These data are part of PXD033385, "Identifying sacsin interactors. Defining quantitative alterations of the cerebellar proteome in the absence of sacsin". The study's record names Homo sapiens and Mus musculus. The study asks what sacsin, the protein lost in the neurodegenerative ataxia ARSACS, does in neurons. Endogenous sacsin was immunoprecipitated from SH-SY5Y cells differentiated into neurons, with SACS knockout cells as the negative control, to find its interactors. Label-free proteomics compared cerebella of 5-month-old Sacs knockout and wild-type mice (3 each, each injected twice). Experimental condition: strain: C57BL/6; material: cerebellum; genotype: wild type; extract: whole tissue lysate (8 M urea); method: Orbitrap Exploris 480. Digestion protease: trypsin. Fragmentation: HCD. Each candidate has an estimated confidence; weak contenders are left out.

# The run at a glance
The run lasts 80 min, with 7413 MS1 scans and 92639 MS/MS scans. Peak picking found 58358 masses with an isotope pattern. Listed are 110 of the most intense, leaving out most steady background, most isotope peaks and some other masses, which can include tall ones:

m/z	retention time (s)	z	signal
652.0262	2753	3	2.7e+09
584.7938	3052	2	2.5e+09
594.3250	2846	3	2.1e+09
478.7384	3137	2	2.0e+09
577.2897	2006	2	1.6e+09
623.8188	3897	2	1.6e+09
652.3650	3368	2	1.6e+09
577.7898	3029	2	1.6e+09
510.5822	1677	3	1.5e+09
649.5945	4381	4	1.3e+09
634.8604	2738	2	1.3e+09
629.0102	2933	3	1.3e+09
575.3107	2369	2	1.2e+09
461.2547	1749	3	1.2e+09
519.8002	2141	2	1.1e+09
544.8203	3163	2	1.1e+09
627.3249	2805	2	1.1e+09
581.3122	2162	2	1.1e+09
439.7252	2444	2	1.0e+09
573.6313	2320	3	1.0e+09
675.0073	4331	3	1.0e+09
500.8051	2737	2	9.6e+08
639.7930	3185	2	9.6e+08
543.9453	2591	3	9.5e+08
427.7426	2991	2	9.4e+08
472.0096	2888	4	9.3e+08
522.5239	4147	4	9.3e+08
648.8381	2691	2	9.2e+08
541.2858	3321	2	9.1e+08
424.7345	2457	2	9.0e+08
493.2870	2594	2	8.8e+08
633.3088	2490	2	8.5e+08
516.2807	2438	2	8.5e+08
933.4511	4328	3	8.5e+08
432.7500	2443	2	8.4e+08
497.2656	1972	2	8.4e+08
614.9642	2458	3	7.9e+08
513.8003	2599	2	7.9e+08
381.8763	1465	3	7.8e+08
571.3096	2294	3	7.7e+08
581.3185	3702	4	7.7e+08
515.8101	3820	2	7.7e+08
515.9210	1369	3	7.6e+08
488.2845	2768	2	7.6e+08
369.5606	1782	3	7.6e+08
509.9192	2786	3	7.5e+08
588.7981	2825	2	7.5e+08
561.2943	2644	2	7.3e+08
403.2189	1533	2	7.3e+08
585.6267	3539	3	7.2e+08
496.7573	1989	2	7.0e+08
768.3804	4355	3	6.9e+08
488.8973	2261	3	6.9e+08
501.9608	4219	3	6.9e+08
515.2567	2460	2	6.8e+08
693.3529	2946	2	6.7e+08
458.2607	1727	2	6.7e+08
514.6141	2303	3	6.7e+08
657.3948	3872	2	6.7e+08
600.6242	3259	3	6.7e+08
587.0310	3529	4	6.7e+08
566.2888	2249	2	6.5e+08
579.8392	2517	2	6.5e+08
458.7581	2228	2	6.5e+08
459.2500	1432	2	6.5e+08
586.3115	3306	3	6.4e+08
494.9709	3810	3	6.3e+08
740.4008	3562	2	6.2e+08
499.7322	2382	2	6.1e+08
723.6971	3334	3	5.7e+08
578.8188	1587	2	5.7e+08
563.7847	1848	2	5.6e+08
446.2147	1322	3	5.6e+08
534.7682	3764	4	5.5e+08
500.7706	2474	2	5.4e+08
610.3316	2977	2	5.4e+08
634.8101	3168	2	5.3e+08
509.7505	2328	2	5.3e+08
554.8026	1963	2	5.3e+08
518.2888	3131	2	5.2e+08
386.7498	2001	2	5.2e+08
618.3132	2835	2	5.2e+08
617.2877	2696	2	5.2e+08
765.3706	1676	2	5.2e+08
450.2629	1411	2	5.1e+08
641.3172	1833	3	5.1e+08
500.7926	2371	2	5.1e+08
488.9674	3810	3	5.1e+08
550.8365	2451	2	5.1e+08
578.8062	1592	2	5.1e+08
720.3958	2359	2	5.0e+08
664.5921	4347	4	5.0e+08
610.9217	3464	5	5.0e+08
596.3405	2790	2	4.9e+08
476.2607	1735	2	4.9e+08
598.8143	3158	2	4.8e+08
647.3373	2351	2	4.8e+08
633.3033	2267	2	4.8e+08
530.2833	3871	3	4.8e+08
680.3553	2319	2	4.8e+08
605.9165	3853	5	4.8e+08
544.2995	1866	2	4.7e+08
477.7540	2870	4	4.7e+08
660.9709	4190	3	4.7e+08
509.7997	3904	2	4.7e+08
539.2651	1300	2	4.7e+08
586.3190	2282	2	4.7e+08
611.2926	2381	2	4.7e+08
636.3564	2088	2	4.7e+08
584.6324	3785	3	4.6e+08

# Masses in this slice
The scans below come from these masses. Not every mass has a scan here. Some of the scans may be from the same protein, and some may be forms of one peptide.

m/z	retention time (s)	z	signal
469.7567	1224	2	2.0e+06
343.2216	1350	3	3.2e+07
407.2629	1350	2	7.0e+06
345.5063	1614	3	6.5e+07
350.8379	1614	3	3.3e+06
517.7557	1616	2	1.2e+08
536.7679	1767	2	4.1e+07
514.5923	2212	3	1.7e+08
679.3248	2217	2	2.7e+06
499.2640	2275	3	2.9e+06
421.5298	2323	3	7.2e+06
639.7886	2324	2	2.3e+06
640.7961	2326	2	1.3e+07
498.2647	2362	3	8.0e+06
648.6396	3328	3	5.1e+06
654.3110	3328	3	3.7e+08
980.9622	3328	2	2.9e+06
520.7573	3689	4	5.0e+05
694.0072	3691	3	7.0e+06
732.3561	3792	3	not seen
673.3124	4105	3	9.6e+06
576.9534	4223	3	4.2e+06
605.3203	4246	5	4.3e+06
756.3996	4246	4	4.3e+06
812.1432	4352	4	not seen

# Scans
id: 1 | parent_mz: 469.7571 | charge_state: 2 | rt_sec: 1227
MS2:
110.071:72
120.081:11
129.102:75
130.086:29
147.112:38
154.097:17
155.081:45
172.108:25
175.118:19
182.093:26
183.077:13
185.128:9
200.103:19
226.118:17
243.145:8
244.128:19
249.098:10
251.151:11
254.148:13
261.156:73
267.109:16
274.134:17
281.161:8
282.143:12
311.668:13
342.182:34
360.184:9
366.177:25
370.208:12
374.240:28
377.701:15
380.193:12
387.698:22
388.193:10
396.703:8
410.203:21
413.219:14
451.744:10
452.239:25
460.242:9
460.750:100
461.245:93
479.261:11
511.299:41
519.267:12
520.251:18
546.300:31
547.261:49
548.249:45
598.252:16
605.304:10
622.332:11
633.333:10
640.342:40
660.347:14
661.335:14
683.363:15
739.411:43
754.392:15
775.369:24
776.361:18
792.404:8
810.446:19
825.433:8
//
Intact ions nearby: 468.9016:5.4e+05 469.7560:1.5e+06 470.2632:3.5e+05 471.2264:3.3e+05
Best match: QAVEHINK
Est. probability: 99%
Source protein: Alpha-enolase (Eno1, P17182)
Peak labels:
460.750	parent-H2O(2+)
461.245	parent-NH3(2+)
129.102	y1-H2O
261.156	y2
110.071	immonium H
547.261	b5-H2O
548.249	b5-NH3
739.411	y6
511.299	y4
640.342	y5
147.112	y1
130.086	y1-NH3
374.240	y3
182.093	b2-H2O
366.177	internal VEH
172.108	a2
775.369	b7-NH3
387.698	b7-H2O(2+)
410.203	b4-H2O
810.446	y7
244.128	y2-NH3
200.103	b2
274.134	b5-H2O(2+)
267.109	internal EH
661.335	b6-NH3
660.347	b6-H2O
183.077	b2-NH3
311.668	y5-H2O(2+)
282.143	b3-NH3
380.193	internal EHI
370.208	y6(2+)
622.332	y5-H2O
479.261	internal VEHI
251.151	internal HI
249.098	internal EH-H2O
388.193	b7-NH3(2+)
396.703	b7(2+)
281.161	b3-H2O
243.145	y2-H2O
792.404	b7

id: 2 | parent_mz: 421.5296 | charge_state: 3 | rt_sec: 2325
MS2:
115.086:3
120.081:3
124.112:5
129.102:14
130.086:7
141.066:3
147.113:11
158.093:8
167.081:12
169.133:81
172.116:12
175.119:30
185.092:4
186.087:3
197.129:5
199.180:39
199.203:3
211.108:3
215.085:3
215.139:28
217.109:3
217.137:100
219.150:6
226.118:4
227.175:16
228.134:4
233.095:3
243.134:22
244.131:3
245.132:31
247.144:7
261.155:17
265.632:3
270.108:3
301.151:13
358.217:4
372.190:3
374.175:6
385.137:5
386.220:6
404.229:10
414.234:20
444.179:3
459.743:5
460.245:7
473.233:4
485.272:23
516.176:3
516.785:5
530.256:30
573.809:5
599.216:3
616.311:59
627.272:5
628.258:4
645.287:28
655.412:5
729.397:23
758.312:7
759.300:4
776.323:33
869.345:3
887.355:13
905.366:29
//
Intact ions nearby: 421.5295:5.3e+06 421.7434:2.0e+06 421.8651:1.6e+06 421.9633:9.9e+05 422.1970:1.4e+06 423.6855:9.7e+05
Best match: LMIEMDGT(-h2o)ENK
Est. probability: 60%
Next best: LMIEMDGTE(-h2o)NK (prob. 30%)
The doubt is over which residue is modified.
Source protein: Alpha-enolase (Eno1, P17182)
Peak labels for the leading candidate:
217.137	a2
776.323	y7
245.132	b2
530.256	y5
905.366	y8
645.287	y6
261.155	y2
129.102	y1-H2O
887.355	y8-H2O
147.113	y1
758.312	y7-H2O
130.086	y1-NH3
374.175	internal MIE
385.137	internal DGT(-h2o)E
627.272	y6-H2O
473.233	y4
628.258	y6-NH3
358.217	b3
759.300	y7-NH3
244.131	y2-NH3
372.190	y3-H2O
444.179	y8-H2O(2+)
270.108	internal GT(-h2o)E
265.632	y5(2+)

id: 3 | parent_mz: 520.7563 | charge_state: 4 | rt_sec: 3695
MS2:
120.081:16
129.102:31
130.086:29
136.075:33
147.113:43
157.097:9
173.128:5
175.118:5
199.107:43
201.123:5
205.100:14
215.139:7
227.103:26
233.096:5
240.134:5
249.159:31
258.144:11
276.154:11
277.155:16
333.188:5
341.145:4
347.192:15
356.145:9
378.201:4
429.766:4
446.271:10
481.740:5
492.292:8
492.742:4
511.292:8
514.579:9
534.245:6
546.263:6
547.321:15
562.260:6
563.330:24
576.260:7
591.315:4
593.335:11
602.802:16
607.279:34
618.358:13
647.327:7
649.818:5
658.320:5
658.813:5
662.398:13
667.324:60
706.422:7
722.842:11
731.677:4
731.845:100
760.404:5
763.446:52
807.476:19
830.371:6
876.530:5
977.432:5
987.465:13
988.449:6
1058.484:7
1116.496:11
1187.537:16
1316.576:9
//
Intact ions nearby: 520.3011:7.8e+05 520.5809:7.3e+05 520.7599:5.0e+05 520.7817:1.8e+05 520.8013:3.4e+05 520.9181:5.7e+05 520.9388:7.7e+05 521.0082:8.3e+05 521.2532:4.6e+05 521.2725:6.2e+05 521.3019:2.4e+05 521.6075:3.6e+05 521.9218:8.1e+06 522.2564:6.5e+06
Best match: RFEETGQELTELLEEEK
Est. probability: 90%
Source protein: ADP-ribosylation factor-like protein 3 (Arl3, Q9WUL7)
Peak labels:
147.113	y1
129.102	y1-H2O
130.086	y1-NH3
120.081	immonium F
276.154	y2
258.144	y2-H2O
647.327	y5
534.245	y4
830.371	b7-H2O
562.260	b4
760.404	y6
977.432	b8
Probable co-eluting peptide: YLTVAAVFR, charge 2, m/z 520.30; its peaks: y1 175.118, b2 277.155, b3 378.201, y4 492.292, y5 563.330, y6 662.398, y7 763.446, y8 876.530

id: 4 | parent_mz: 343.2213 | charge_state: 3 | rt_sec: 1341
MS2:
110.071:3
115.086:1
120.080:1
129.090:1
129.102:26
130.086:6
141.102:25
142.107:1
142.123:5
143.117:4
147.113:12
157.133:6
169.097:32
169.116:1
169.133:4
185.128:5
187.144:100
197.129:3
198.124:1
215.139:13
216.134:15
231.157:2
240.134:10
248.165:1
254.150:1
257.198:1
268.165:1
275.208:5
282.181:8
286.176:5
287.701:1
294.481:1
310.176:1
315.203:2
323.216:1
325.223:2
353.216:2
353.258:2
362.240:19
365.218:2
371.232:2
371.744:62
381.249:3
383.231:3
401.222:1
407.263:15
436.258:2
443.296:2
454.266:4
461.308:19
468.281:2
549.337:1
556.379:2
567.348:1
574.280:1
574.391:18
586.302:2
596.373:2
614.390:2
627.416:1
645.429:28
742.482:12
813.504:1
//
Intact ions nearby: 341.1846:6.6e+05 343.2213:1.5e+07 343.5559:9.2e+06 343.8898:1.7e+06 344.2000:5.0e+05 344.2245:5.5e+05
Best match: TIAPALVSKK
Est. probability: 99%
Source protein: Alpha-enolase (Eno1, P17182)
Peak labels:
187.144	a2
371.744	y7(2+)
169.097	internal AP
645.429	y6
129.102	y1-H2O
141.102	internal AP-CO
461.308	y4
362.240	y3
574.391	y5
216.134	internal SK
407.263	y8(2+)
215.139	b2
147.113	y1
742.482	y7
240.134	internal APA
282.181	internal IAP
157.133	internal IA-CO
130.086	y1-NH3
275.208	y2
286.176	b3
185.128	internal IA
454.266	b5
383.231	b4
197.129	b2-H2O
381.249	internal PALV
353.216	internal IAPA
436.258	b5-H2O
596.373	internal PALVSK
231.157	y4(2+)
468.281	internal PALVS
315.203	internal VSK
365.218	b4-H2O
556.379	y5-H2O
443.296	y4-H2O
198.124	internal SK-H2O
287.701	y5(2+)
268.165	b3-H2O
257.198	y2-H2O
627.416	y6-H2O
248.165	y7(3+)
549.337	b6-H2O
323.216	y6(2+)
567.348	b6
142.107	internal AP-CO isotope

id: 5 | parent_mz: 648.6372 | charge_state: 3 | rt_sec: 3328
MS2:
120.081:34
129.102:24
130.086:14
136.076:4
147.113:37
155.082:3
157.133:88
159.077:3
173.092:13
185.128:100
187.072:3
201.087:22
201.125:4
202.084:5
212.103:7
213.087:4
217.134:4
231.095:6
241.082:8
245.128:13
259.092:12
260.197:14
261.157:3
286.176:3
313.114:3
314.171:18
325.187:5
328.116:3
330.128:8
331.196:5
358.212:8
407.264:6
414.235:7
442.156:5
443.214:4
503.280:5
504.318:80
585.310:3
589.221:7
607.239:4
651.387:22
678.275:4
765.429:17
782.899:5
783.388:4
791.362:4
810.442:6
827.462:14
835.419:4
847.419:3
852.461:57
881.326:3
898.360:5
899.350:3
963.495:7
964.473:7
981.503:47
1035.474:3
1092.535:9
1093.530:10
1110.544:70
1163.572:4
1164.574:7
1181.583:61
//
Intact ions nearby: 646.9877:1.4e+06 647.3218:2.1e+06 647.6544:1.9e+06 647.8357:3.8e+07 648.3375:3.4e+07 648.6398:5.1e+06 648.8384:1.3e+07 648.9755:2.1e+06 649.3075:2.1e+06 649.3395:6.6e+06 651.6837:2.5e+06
Best match: DATN(-nh3)VGDEGGFAPNILENK
Est. probability: 35%
Next best: something unlisted (prob. 65%)
Source protein: Alpha-enolase (Eno1, P17182), if the peptide is right
Peak labels:
147.113	y1
120.081	immonium F
129.102	y1-H2O
827.462	y7
130.086	y1-NH3
414.235	y7(2+)
810.442	y7-NH3
503.280	y4
159.077	a2
899.350	b10
881.326	b10-H2O
187.072	b2
261.157	y2

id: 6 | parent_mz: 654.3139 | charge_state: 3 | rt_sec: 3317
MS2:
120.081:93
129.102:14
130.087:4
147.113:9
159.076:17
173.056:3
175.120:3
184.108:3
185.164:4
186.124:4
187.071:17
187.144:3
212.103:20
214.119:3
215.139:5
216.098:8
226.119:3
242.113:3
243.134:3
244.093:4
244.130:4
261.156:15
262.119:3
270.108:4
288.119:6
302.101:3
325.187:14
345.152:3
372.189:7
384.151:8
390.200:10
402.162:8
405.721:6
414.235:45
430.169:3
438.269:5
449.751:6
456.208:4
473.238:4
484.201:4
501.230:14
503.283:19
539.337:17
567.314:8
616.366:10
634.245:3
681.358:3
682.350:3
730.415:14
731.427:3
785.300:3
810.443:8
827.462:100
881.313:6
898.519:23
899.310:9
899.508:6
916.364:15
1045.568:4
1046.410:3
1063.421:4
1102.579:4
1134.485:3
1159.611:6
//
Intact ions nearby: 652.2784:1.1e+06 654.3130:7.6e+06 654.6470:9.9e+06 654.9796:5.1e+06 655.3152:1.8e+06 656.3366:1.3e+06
Best match: DATNVGDEGGFAPNILENK
Est. probability: 99%
Source protein: Alpha-enolase (Eno1, P17182)
Peak labels:
827.462	y7
120.081	immonium F
414.235	y7(2+)
212.103	internal PN
503.283	y4
187.071	b2
159.076	a2
261.156	y2
916.364	b10
730.415	y6
129.102	y1-H2O
325.187	internal PNI
501.230	b5
390.200	y3
616.366	y5
147.113	y1
402.162	b4
384.151	b4-H2O
810.443	y7-NH3
216.098	internal TN
567.314	internal PNILE
372.189	y3-H2O
1159.611	y11
405.721	y7-NH3(2+)
449.751	y8(2+)
288.119	b3
438.269	internal PNIL
215.139	internal LE-CO
130.087	y1-NH3
270.108	b3-H2O
484.201	b5-NH3
244.093	internal EN
473.238	a5
186.124	internal NV-CO
244.130	y2-NH3
1045.568	y9
1102.579	y10
214.119	internal NV
243.134	internal LE
262.119	internal GGF
681.358	internal PNILEN
1046.410	b11-NH3
173.056	internal GD
302.101	internal GDE
785.300	b8-NH3
184.108	internal PN-CO

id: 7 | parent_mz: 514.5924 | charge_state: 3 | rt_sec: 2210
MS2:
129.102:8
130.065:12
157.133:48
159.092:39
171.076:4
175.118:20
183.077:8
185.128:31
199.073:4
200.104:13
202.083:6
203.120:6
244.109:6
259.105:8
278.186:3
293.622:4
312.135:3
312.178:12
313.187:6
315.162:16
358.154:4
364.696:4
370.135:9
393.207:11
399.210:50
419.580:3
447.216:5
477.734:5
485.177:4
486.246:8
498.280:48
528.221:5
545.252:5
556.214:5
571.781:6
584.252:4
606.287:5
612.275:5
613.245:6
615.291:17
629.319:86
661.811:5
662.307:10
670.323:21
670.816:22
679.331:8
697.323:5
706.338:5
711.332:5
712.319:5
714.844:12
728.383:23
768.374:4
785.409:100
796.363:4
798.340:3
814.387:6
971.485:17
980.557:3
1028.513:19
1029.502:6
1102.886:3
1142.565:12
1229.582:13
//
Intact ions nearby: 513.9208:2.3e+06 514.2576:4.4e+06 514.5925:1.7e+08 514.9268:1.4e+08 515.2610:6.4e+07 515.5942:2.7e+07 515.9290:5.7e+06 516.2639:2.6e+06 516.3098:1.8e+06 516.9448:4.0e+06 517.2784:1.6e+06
Best match: LAQSNGWGVMVSHR
Est. probability: 99%
Source protein: Alpha-enolase (Eno1, P17182) (or a close relative)
Peak labels:
785.409	y7
629.319	y5
399.210	y3
157.133	a2
498.280	y4
159.092	immonium W
185.128	b2
728.383	y6
670.816	y12-NH3(2+)
670.323	y12-H2O(2+)
175.118	y1
1028.513	y9
615.291	y11(2+)
971.485	y8
315.162	y5(2+)
1229.582	y11
200.104	internal AQ
312.178	y2
1142.565	y10
714.844	y13(2+)
393.207	y7(2+)
486.246	y8(2+)
259.105	internal SNG
679.331	y12(2+)
202.083	internal SN
571.781	y10(2+)
313.187	b3
244.109	internal GW
814.387	b8
477.734	y8-NH3(2+)
606.287	y11-H2O(2+)
706.338	y13-NH3(2+)
364.696	y6(2+)
768.374	y7-NH3
358.154	internal NGW
796.363	b8-H2O

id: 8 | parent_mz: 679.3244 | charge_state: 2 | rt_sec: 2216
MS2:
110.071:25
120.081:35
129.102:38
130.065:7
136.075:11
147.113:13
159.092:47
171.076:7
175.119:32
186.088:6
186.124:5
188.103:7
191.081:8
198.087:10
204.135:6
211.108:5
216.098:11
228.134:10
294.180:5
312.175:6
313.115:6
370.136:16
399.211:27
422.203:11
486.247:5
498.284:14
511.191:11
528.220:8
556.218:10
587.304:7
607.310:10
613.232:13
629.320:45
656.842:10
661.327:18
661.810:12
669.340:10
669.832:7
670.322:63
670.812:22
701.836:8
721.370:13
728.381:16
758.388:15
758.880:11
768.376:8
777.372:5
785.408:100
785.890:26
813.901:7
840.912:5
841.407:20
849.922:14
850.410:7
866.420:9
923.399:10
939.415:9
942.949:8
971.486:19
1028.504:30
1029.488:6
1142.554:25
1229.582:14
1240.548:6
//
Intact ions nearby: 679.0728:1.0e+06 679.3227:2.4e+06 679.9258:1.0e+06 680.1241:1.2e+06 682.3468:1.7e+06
Against scan 7, the neutral mass is about 184.12 Da lighter. Recurring here: scan 7's y5, y6, y7, y8, y8(2+), y9, y10 and y11.
Best match: QSNGWGVMVSHR
Est. probability: 99%
Source protein: Alpha-enolase (Eno1, P17182) (or a close relative)
Peak labels:
785.408	y7
670.322	parent-H2O(2+)
159.092	immonium W
629.320	y5
175.119	y1
1028.504	y9
399.211	y3
110.071	immonium H
1142.554	y10
670.812	parent-NH3(2+)
971.486	y8
728.381	y6
370.136	b4-NH3
498.284	y4
1229.582	y11
613.232	b6-NH3
216.098	b2
198.087	b2-H2O
556.218	b5-NH3
768.376	y7-NH3
188.103	a2
312.175	y2
313.115	b3-NH3
486.247	y8(2+)

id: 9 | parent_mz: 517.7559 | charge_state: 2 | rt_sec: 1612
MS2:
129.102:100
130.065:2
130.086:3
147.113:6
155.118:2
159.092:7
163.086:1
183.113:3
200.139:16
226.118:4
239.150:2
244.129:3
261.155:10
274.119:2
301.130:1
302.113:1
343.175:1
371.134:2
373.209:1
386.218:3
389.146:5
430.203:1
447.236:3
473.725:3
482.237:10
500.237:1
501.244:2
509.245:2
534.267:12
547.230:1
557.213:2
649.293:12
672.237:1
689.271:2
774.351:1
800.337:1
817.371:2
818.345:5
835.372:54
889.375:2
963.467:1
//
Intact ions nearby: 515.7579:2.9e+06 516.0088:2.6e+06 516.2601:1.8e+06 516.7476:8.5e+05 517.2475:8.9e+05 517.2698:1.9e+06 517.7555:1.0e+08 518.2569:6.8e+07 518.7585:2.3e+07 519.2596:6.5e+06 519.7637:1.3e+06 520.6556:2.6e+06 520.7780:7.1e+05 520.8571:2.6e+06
Best match: AKWDSWNK
Est. probability: 99%
Source protein: Acyl-CoA-binding protein (Dbi, P31786)
Peak labels:
129.102	y1-H2O
835.372	y6
200.139	b2
649.293	y5
534.267	y4
261.155	y2
482.237	y7(2+)
159.092	immonium W
147.113	y1
818.345	y6-NH3
389.146	internal WDS
130.086	y1-NH3
183.113	b2-NH3
386.218	b3
447.236	y3
473.725	y7-NH3(2+)
244.129	y2-NH3
371.134	internal WDS-H2O
274.119	internal SW
501.244	b4
509.245	parent-NH3(2+)
302.113	internal WD
963.467	y7
430.203	y3-NH3
774.351	b6
301.130	internal WN

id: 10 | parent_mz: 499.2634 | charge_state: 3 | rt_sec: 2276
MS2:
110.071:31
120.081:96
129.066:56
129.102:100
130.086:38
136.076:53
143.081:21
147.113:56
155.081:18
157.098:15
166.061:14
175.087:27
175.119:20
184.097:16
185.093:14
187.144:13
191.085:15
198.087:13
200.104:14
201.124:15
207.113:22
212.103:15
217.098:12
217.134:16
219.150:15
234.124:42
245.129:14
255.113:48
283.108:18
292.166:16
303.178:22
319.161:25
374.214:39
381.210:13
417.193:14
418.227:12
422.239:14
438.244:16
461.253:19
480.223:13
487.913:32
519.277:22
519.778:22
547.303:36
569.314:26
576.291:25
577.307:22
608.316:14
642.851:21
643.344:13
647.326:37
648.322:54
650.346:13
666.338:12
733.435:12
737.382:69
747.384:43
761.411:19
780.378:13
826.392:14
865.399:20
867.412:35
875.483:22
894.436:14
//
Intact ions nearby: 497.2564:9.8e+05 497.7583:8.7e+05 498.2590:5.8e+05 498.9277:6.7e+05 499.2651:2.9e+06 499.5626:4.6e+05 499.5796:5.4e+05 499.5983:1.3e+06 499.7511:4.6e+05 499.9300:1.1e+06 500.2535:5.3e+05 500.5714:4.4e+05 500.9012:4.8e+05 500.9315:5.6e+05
Best match: NPFVYKVETVGDK
Est. probability: 99%
Source protein: Guanylate cyclase soluble subunit beta-1 (Gucy1b1, O54865)
Peak labels:
129.102	y1-H2O
120.081	immonium F
147.113	y1
648.322	y6
136.076	immonium Y
747.384	y7
130.086	y1-NH3
569.314	y10(2+)
319.161	y3
519.778	y9(2+)
519.277	y5
875.483	y8
642.851	y11(2+)
461.253	y12(3+)
438.244	y8(2+)
212.103	b2
418.227	y4
666.338	b12-H2O(2+)

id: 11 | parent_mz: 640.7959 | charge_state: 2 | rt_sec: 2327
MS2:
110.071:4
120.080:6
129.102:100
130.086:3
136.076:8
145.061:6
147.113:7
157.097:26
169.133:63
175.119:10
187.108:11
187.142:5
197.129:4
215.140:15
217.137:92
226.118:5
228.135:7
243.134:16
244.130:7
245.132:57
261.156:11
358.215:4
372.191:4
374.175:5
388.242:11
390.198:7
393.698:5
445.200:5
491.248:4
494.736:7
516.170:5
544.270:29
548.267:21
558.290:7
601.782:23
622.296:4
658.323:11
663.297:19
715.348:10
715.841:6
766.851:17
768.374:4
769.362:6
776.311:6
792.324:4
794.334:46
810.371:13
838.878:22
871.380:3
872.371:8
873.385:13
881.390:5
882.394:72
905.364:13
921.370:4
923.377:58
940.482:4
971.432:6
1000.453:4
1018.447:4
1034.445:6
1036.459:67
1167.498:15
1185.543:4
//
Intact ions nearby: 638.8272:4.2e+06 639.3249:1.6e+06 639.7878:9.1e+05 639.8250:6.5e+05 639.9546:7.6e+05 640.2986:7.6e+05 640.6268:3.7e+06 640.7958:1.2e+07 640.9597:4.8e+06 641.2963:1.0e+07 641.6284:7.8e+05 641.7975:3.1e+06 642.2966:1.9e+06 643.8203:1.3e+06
Best match: LMIEMDGTENK
Est. probability: 99%
Source protein: Alpha-enolase (Eno1, P17182)
Peak labels:
129.102	y1-H2O
217.137	a2
1036.459	y9
923.377	y8
245.132	b2
794.334	y7
548.267	y5
663.297	y6
243.134	internal IE
1167.498	y10
215.140	internal IE-CO
905.364	y8-H2O
873.385	b8-H2O
261.156	y2
147.113	y1
244.130	y2-NH3
390.198	y3
374.175	internal MIE
1018.447	y9-H2O
372.191	y3-H2O
358.215	b3
491.248	y4
130.086	y1-NH3

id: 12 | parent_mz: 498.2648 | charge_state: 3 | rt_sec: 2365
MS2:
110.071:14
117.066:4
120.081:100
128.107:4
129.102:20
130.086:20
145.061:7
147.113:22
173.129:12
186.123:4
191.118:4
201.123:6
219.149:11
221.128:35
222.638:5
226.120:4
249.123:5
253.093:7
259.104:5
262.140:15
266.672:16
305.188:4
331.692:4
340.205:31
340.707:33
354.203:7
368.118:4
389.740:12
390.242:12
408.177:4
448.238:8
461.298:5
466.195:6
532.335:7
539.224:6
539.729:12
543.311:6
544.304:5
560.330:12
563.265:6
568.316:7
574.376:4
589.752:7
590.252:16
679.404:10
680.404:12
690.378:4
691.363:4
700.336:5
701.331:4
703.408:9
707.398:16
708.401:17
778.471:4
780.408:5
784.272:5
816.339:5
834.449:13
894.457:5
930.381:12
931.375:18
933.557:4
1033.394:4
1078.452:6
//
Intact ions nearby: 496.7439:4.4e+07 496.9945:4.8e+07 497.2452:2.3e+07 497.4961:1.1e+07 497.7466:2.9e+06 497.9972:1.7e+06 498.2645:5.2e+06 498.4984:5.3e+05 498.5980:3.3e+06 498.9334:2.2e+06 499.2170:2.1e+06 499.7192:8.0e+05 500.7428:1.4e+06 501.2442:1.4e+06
Best match: SGNVTTVMETIGRK
Est. probability: 90%
Source protein: Complex I assembly factor ACAD9, mitochondrial (Acad9, Q8JZN5)
Peak labels:
147.113	y1
129.102	y1-H2O
130.086	y1-NH3
834.449	y7
703.408	y6
568.316	y10(2+)
145.061	b2
259.104	b3
117.066	a2
Probable co-eluting peptide: KRGFAFVTFDDHDSVDK, charge 4, m/z 496.74; its peaks: y2 262.140, y4 448.238, b5 560.330, y5 563.265, b6 707.398, y8 930.381

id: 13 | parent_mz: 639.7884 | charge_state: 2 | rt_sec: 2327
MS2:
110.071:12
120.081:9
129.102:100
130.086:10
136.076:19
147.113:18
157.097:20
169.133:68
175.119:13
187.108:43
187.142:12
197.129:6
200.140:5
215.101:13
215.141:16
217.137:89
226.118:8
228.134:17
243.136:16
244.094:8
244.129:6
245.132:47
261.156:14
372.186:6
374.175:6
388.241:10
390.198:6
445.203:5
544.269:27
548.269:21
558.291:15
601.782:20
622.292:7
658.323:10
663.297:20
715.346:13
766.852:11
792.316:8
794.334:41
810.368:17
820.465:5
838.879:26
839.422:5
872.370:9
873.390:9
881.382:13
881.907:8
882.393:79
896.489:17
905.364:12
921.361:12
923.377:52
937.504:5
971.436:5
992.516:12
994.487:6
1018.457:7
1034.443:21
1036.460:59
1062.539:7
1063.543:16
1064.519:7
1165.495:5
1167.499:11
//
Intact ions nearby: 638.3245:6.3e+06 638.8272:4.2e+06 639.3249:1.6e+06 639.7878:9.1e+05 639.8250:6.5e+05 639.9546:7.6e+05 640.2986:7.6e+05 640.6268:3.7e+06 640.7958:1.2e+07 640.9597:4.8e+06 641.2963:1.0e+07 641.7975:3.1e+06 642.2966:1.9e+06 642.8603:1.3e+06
Compared with scan 11, this peptide measures about 2.01 Da lighter. Recurring here: scan 11's b2, y1, y2, y3, y5 and y6. Shifted by that mass: that scan's y8 to 921.361, y9 to 1034.443, y10 to 1165.495.
Best match: LMIE(-h2o)M(ox)DGTENK
Est. probability: 85%
Next best: something unlisted (prob. 15%)
Source protein: Alpha-enolase (Eno1, P17182)
Peak labels:
129.102	y1-H2O
217.137	a2
245.132	b2
548.269	y5
1034.443	y9
663.297	y6
147.113	y1
261.156	y2
921.361	y8
130.086	y1-NH3
792.316	y7-H2O
390.198	y3
372.186	y3-H2O
244.129	y2-NH3
1165.495	y10

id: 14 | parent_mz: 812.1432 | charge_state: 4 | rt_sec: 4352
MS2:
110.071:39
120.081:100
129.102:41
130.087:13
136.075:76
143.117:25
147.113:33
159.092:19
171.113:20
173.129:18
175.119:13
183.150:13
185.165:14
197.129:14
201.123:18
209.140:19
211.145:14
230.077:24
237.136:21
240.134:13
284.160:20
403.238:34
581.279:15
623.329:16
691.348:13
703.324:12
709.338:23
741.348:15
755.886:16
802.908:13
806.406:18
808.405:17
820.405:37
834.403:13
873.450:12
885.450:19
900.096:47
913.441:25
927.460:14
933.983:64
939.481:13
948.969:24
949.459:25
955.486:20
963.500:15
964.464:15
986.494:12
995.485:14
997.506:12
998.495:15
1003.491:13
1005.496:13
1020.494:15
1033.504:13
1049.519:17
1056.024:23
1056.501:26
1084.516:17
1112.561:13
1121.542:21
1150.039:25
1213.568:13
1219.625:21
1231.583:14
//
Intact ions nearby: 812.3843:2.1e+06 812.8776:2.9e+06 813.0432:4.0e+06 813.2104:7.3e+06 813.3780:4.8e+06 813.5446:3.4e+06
Best match: AGYTDQVVIGMDVAASEFYRSGKYDLDFK
Est. probability: 90%
Source protein: Alpha-enolase (Eno1, P17182)
Peak labels:
120.081	immonium F
136.075	immonium Y
129.102	y1-H2O
147.113	y1
1150.039	y20(2+)
913.441	y15(2+)
948.969	y16(2+)
1056.024	y18(2+)
1121.542	y19(2+)
806.406	a8
998.495	y17(2+)
130.087	y1-NH3
834.403	b8
986.494	b10-H2O

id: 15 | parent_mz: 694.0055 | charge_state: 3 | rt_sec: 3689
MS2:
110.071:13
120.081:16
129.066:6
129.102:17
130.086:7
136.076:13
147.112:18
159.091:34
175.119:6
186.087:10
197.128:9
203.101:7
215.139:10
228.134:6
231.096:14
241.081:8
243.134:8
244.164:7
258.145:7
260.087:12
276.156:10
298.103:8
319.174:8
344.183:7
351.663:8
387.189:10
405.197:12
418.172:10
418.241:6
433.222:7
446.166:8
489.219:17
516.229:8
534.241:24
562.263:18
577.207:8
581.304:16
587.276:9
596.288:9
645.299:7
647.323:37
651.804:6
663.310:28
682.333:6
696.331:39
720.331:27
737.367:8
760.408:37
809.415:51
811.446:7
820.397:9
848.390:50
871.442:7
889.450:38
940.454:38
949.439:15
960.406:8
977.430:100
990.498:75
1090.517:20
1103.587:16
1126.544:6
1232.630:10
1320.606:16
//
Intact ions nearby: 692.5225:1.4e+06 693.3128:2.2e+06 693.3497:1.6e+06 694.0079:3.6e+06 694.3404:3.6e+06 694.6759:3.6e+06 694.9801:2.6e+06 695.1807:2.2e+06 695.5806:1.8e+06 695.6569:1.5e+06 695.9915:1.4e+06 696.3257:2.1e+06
Same neutral mass as scan 3, in a different charge state and at about the same time. The peaks in common include that scan's b4, b8, y1, y2, y4, y5 and y6.
Best match: RFEETGQELTELLEEEK
Est. probability: 99%
Source protein: ADP-ribosylation factor-like protein 3 (Arl3, Q9WUL7)
Peak labels:
977.430	b8
990.498	y8
848.390	b7
889.450	y7
760.408	y6
647.323	y5
663.310	b5
720.331	b6
534.241	y4
1090.517	b9
562.263	b4
147.112	y1
129.102	y1-H2O
489.219	b8(2+)
1103.587	y9
1320.606	b11
120.081	immonium F
949.439	a8
231.096	internal ET
405.197	y3
215.139	internal LT
1232.630	y10
276.156	y2
387.189	y3-H2O
186.087	internal GQ
596.288	b10(2+)
587.276	b10-H2O(2+)
197.128	internal LT-H2O
820.397	a7
243.134	internal EL
960.406	b8-NH3
516.229	y4-H2O
351.663	b6-H2O(2+)
130.086	y1-NH3
344.183	internal ELT
871.442	y7-H2O
433.222	b3
258.145	y2-H2O
645.299	b5-H2O
203.101	y3(2+)
651.804	b11-H2O(2+)

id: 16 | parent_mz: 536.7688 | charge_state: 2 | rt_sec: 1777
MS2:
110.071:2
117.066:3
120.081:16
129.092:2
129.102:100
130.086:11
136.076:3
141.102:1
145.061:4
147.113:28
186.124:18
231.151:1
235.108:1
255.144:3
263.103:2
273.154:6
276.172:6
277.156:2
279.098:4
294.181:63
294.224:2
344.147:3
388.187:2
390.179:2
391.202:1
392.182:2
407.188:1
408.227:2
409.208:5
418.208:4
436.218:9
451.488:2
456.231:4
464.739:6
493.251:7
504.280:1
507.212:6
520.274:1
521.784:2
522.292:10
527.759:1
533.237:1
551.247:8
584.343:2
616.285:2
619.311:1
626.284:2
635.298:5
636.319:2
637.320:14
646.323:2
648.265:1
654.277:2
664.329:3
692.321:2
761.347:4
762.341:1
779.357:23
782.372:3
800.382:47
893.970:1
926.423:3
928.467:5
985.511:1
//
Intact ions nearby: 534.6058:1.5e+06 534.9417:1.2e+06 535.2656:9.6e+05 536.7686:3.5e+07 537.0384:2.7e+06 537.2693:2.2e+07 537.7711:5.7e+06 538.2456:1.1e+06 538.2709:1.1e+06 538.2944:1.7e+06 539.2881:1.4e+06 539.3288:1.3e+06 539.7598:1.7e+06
Best match: SGKYDLDFK
Est. probability: 99%
Source protein: Alpha-enolase (Eno1, P17182)
Peak labels:
129.102	y1-H2O
294.181	y2
800.382	y6
147.113	y1
779.357	b7
186.124	internal GK
120.081	immonium F
637.320	y5
130.086	y1-NH3
522.292	y4
436.218	b4
551.247	b5
493.251	y8(2+)
464.739	y7(2+)
276.172	y2-H2O
273.154	b3
409.208	y3
928.467	y7
761.347	b7-H2O
418.208	b4-H2O
145.061	b2
279.098	internal YD
456.231	y7-NH3(2+)
344.147	internal DLD
664.329	b6
117.066	a2
782.372	y6-H2O
255.144	b3-H2O
926.423	b8
136.076	immonium Y
408.227	a4
390.179	b7(2+)
392.182	y3-NH3
646.323	b6-H2O
263.103	internal DF
277.156	y2-NH3
527.759	parent-H2O(2+)
619.311	y5-H2O
520.274	internal KYDL
391.202	y3-H2O
235.108	internal DF-CO
504.280	y4-H2O
533.237	b5-H2O

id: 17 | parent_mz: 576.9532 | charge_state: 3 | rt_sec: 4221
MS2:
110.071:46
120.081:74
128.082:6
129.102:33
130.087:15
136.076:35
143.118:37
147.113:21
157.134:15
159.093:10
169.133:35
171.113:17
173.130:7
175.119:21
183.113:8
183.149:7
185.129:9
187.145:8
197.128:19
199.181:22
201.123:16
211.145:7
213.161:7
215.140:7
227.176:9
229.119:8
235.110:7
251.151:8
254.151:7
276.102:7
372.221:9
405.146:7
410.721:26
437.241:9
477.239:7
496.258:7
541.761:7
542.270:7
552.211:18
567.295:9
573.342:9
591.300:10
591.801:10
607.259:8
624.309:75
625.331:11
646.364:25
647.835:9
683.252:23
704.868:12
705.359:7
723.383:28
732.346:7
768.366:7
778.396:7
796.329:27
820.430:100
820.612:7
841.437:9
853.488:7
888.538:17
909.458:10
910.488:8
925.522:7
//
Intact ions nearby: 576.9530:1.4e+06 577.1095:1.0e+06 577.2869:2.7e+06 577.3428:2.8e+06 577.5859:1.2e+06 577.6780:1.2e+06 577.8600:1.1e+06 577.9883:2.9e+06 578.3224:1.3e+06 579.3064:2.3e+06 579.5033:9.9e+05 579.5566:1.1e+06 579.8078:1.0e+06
Best match: M(ox)QEFMILPVGASSFR
Est. probability: 99%
Source protein: Alpha-enolase (Eno1, P17182)
Peak labels:
820.430	y8
624.309	y6
120.081	immonium F
723.383	y7
796.329	b6
410.721	y8(2+)
683.252	b5
175.119	y1
552.211	b4
567.295	y5
405.146	b3
276.102	b2
496.258	y4
705.359	y7-H2O
254.151	internal PVG

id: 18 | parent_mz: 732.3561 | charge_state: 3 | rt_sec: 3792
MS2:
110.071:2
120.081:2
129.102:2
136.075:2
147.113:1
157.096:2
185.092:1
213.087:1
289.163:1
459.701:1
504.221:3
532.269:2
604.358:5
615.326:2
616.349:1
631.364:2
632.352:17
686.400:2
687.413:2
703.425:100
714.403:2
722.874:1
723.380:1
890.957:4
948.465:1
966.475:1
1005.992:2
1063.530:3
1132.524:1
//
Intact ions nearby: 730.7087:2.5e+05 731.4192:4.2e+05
Best match: SPDDPSRYITPDQ(deam)LADLYK
Est. probability: 60%
Next best: something unlisted (prob. 40%)
Source protein: Alpha-enolase (Eno1, P17182), if the peptide is right
Peak labels:
890.957	y15(2+)
1063.530	y9
129.102	y1-H2O
136.075	immonium Y
532.269	y9(2+)
157.096	a2
1005.992	y17(2+)
948.465	y16(2+)
1132.524	b10
147.113	y1
966.475	y8
185.092	b2
459.701	b8(2+)

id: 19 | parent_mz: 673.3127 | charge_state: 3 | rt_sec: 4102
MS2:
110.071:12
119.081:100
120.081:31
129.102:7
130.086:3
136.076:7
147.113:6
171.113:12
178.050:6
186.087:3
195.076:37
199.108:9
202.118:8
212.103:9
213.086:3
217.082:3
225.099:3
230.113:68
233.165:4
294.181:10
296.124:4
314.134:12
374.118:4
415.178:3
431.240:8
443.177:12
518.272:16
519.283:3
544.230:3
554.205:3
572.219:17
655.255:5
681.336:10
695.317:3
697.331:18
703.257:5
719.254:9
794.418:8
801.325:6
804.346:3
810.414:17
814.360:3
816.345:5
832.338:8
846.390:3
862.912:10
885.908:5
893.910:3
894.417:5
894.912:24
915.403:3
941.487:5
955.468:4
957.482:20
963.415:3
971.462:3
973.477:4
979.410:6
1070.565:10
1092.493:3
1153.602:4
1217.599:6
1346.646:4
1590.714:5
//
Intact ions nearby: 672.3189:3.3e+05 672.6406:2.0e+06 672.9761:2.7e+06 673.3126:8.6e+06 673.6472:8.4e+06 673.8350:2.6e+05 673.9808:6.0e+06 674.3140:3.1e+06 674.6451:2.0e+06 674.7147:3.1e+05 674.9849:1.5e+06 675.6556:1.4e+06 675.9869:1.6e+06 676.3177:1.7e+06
Best match: TQPTDEEM(diox)LFIYSHFK
Est. probability: 75%
Next best: something unlisted (prob. 25%)
Source protein: Acyl-CoA-binding protein (Dbi, P31786), if the peptide is right
Peak labels:
230.113	b2
120.081	immonium F
894.912	y14(2+)
572.219	internal PTDEE
518.272	y4
443.177	internal PTDE
110.071	immonium H
314.134	internal PTD
171.113	internal PT-CO
681.336	y5
294.181	y2
199.108	internal PT
212.103	b2-H2O
431.240	y3
202.118	a2
794.418	y6
136.076	immonium Y
129.102	y1-H2O
147.113	y1
1217.599	y9
801.325	b7
1590.714	y12
941.487	y7
885.908	y14-H2O(2+)
655.255	b6-NH3
296.124	internal PTD-H2O
374.118	internal DEE
1346.646	y10
213.086	b2-NH3
846.390	y13(2+)
130.086	y1-NH3
217.082	internal TD
225.099	internal SH

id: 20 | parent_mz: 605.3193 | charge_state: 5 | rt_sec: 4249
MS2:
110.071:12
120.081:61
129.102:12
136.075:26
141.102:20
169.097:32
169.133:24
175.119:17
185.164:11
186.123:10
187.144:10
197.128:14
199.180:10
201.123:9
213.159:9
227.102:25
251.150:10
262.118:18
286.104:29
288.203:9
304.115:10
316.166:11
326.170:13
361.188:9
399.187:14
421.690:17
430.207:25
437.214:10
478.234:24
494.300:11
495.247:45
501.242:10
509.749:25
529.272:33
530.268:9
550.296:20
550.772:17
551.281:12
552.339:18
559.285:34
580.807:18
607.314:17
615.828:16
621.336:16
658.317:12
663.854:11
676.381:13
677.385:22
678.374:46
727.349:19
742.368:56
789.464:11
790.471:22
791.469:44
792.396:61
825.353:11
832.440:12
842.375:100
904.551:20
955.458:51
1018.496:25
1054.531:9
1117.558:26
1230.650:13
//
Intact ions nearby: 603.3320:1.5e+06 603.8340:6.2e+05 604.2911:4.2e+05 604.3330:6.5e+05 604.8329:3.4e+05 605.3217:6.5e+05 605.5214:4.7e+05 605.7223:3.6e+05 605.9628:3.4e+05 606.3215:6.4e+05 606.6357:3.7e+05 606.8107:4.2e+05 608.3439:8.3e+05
Best match: HIADLAGNPEVILPVPAFNVIN(deam)GGSHAGNK
Est. probability: 90%
Source protein: Alpha-enolase (Eno1, P17182)
Peak labels:
842.375	y9
120.081	immonium F
792.396	b8
742.368	y15(2+)
955.458	y10
495.247	y15(3+)
559.285	b11(2+)
529.272	internal PAFNV
169.097	internal PA
1117.558	b11
430.207	internal PAFN
1018.496	b10
509.749	b10(2+)
227.102	internal PE
169.133	internal PV-CO
478.234	y10(2+)
141.102	internal PA-CO
550.296	b5
727.349	y8
552.339	internal PEVIL
262.118	internal FN
607.314	b12-NH3(2+)
421.690	y9(2+)
550.772	b11-NH3(2+)
615.828	b12(2+)
621.336	b6
197.128	internal PV
326.170	internal PEV
1230.650	b12
129.102	y1-H2O
110.071	immonium H
658.317	y13(2+)
185.164	internal VI-CO
825.353	y9-NH3
663.854	b13-NH3(2+)
316.166	internal PAF
251.150	b2
437.214	b4
501.242	b10-NH3(2+)
361.188	internal FNV
213.159	internal VI
1054.531	y11

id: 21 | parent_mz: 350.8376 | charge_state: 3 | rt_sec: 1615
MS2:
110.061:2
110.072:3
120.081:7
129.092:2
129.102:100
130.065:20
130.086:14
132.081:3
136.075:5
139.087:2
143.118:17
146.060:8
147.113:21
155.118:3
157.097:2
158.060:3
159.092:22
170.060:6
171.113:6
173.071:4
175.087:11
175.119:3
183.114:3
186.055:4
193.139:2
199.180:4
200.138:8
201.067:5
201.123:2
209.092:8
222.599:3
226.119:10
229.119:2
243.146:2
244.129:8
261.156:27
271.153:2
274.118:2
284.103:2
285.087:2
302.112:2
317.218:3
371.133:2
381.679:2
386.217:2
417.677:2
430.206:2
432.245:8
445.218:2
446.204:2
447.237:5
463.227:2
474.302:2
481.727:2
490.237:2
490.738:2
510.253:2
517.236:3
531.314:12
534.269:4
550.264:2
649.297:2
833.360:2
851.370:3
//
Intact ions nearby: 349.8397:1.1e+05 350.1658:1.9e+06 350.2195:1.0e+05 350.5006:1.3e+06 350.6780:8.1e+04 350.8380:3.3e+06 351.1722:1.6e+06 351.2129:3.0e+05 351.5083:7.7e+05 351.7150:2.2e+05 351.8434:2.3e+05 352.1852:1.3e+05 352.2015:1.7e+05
Against scan 9, this peptide measures about 15.99 Da heavier. Recurring here: that scan's b2, y1, y2, y3, y4 and y5. Shifted by that mass, divided by the ion's charge: scan 9's b4 to 517.236, y6 to 851.370, y7(2+) to 490.237.
Best match: AKW(ox)DSWNK
Est. probability: 70%
Next best: something unlisted (prob. 30%)
Source protein: Acyl-CoA-binding protein (Dbi, P31786), if the peptide is right
Peak labels:
129.102	y1-H2O
261.156	y2
159.092	immonium W
147.113	y1
130.086	y1-NH3
200.138	b2
244.129	y2-NH3
447.237	y3
534.269	y4
851.370	y6
183.114	b2-NH3
517.236	b4
430.206	y3-NH3
649.297	y5
490.738	y7(2+) isotope
490.237	y7(2+)
446.204	internal KW(ox)D
243.146	y2-H2O
833.360	y6-H2O
481.727	y7-NH3(2+)
417.677	y6-NH3(2+)

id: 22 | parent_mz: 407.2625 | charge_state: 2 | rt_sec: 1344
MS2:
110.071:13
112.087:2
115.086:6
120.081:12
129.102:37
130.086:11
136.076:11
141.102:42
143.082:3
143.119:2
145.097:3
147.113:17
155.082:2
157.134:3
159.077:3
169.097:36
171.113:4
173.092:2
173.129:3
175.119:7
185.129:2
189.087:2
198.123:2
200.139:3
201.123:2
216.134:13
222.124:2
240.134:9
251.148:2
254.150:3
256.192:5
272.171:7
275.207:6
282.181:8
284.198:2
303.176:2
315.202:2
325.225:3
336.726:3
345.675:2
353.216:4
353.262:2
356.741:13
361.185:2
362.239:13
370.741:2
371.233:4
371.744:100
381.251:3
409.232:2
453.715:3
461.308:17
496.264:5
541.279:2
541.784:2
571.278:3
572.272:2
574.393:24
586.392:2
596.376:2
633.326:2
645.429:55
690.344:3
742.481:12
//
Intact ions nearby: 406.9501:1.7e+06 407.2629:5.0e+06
Relative to scan 4, this peptide measures about 214.13 Da lighter. The two peak together, so the shorter may have broken off the longer in the ion source. Recurring here: that scan's y1, y2, y3, y4, y5, y6, y7 and y7(2+). Moved by the same mass: that scan's b4 to 169.097 (b2 here), b5 to 240.134 (b3 here), b6 to 353.216 (b4 here).
Best match: APALVSKK
Est. probability: 99%
Source protein: Alpha-enolase (Eno1, P17182)
Peak labels:
371.744	y7(2+)
645.429	y6
141.102	a2
129.102	y1-H2O
169.097	b2
574.393	y5
461.308	y4
147.113	y1
216.134	internal SK
362.239	y3
742.481	y7
130.086	y1-NH3
240.134	b3
282.181	internal PAL
275.207	y2
353.216	b4
157.134	internal AL-CO
381.251	internal PALV
325.225	a4
315.202	internal VSK
185.129	internal AL
284.198	internal ALV
222.124	b3-H2O
596.376	internal PALVSK
198.123	internal SK-H2O

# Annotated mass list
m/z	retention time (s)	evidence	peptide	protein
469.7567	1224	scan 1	QAVEHINK	Eno1
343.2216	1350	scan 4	TIAPALVSKK	Eno1
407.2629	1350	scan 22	APALVSKK	Eno1
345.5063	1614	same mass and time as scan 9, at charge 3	AKWDSWNK	Dbi
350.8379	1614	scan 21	AKW(ox)DSWNK (uncertain)	Dbi, if the peptide is right
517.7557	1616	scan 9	AKWDSWNK	Dbi
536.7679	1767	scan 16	SGKYDLDFK	Eno1
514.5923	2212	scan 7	LAQSNGWGVMVSHR	Eno1 (or a close relative)
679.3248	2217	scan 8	QSNGWGVMVSHR	Eno1 (or a close relative)
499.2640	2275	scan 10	NPFVYKVETVGDK	Gucy1b1
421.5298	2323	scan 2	LMIEMDGT(-h2o)ENK (site uncertain)	Eno1
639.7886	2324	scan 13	LMIE(-h2o)M(ox)DGTENK	Eno1
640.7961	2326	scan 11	LMIEMDGTENK	Eno1
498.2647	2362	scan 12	SGNVTTVMETIGRK	Acad9
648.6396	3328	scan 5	DATN(-nh3)VGDEGGFAPNILENK (only a guess)	Eno1, if the peptide is right
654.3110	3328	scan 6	DATNVGDEGGFAPNILENK	Eno1
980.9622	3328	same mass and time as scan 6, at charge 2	DATNVGDEGGFAPNILENK	Eno1
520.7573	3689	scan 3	RFEETGQELTELLEEEK	Arl3
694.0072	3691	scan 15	RFEETGQELTELLEEEK	Arl3
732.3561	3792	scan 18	SPDDPSRYITPDQ(deam)LADLYK (uncertain)	Eno1, if the peptide is right
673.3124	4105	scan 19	TQPTDEEM(diox)LFIYSHFK (uncertain)	Dbi, if the peptide is right
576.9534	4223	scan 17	M(ox)QEFMILPVGASSFR	Eno1
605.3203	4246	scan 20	HIADLAGNPEVILPVPAFNVIN(deam)GGSHAGNK	Eno1
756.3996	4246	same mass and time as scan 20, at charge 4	HIADLAGNPEVILPVPAFNVIN(deam)GGSHAGNK	Eno1
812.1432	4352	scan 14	AGYTDQVVIGMDVAASEFYRSGKYDLDFK	Eno1

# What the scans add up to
- Scans 1, 2, 4, 6, 7, 8, 11, 13, 14, 16, 17, 20 and 22: 11 peptides of Alpha-enolase (Eno1, P17182). These scans cover residues 64-81, 93-103, 133-162, 165-179, 203-221, 234-262 and 359-372 of its 434 residues. 2 of the peptides could also come from a close relative. Scans 5 and 18 may belong here too.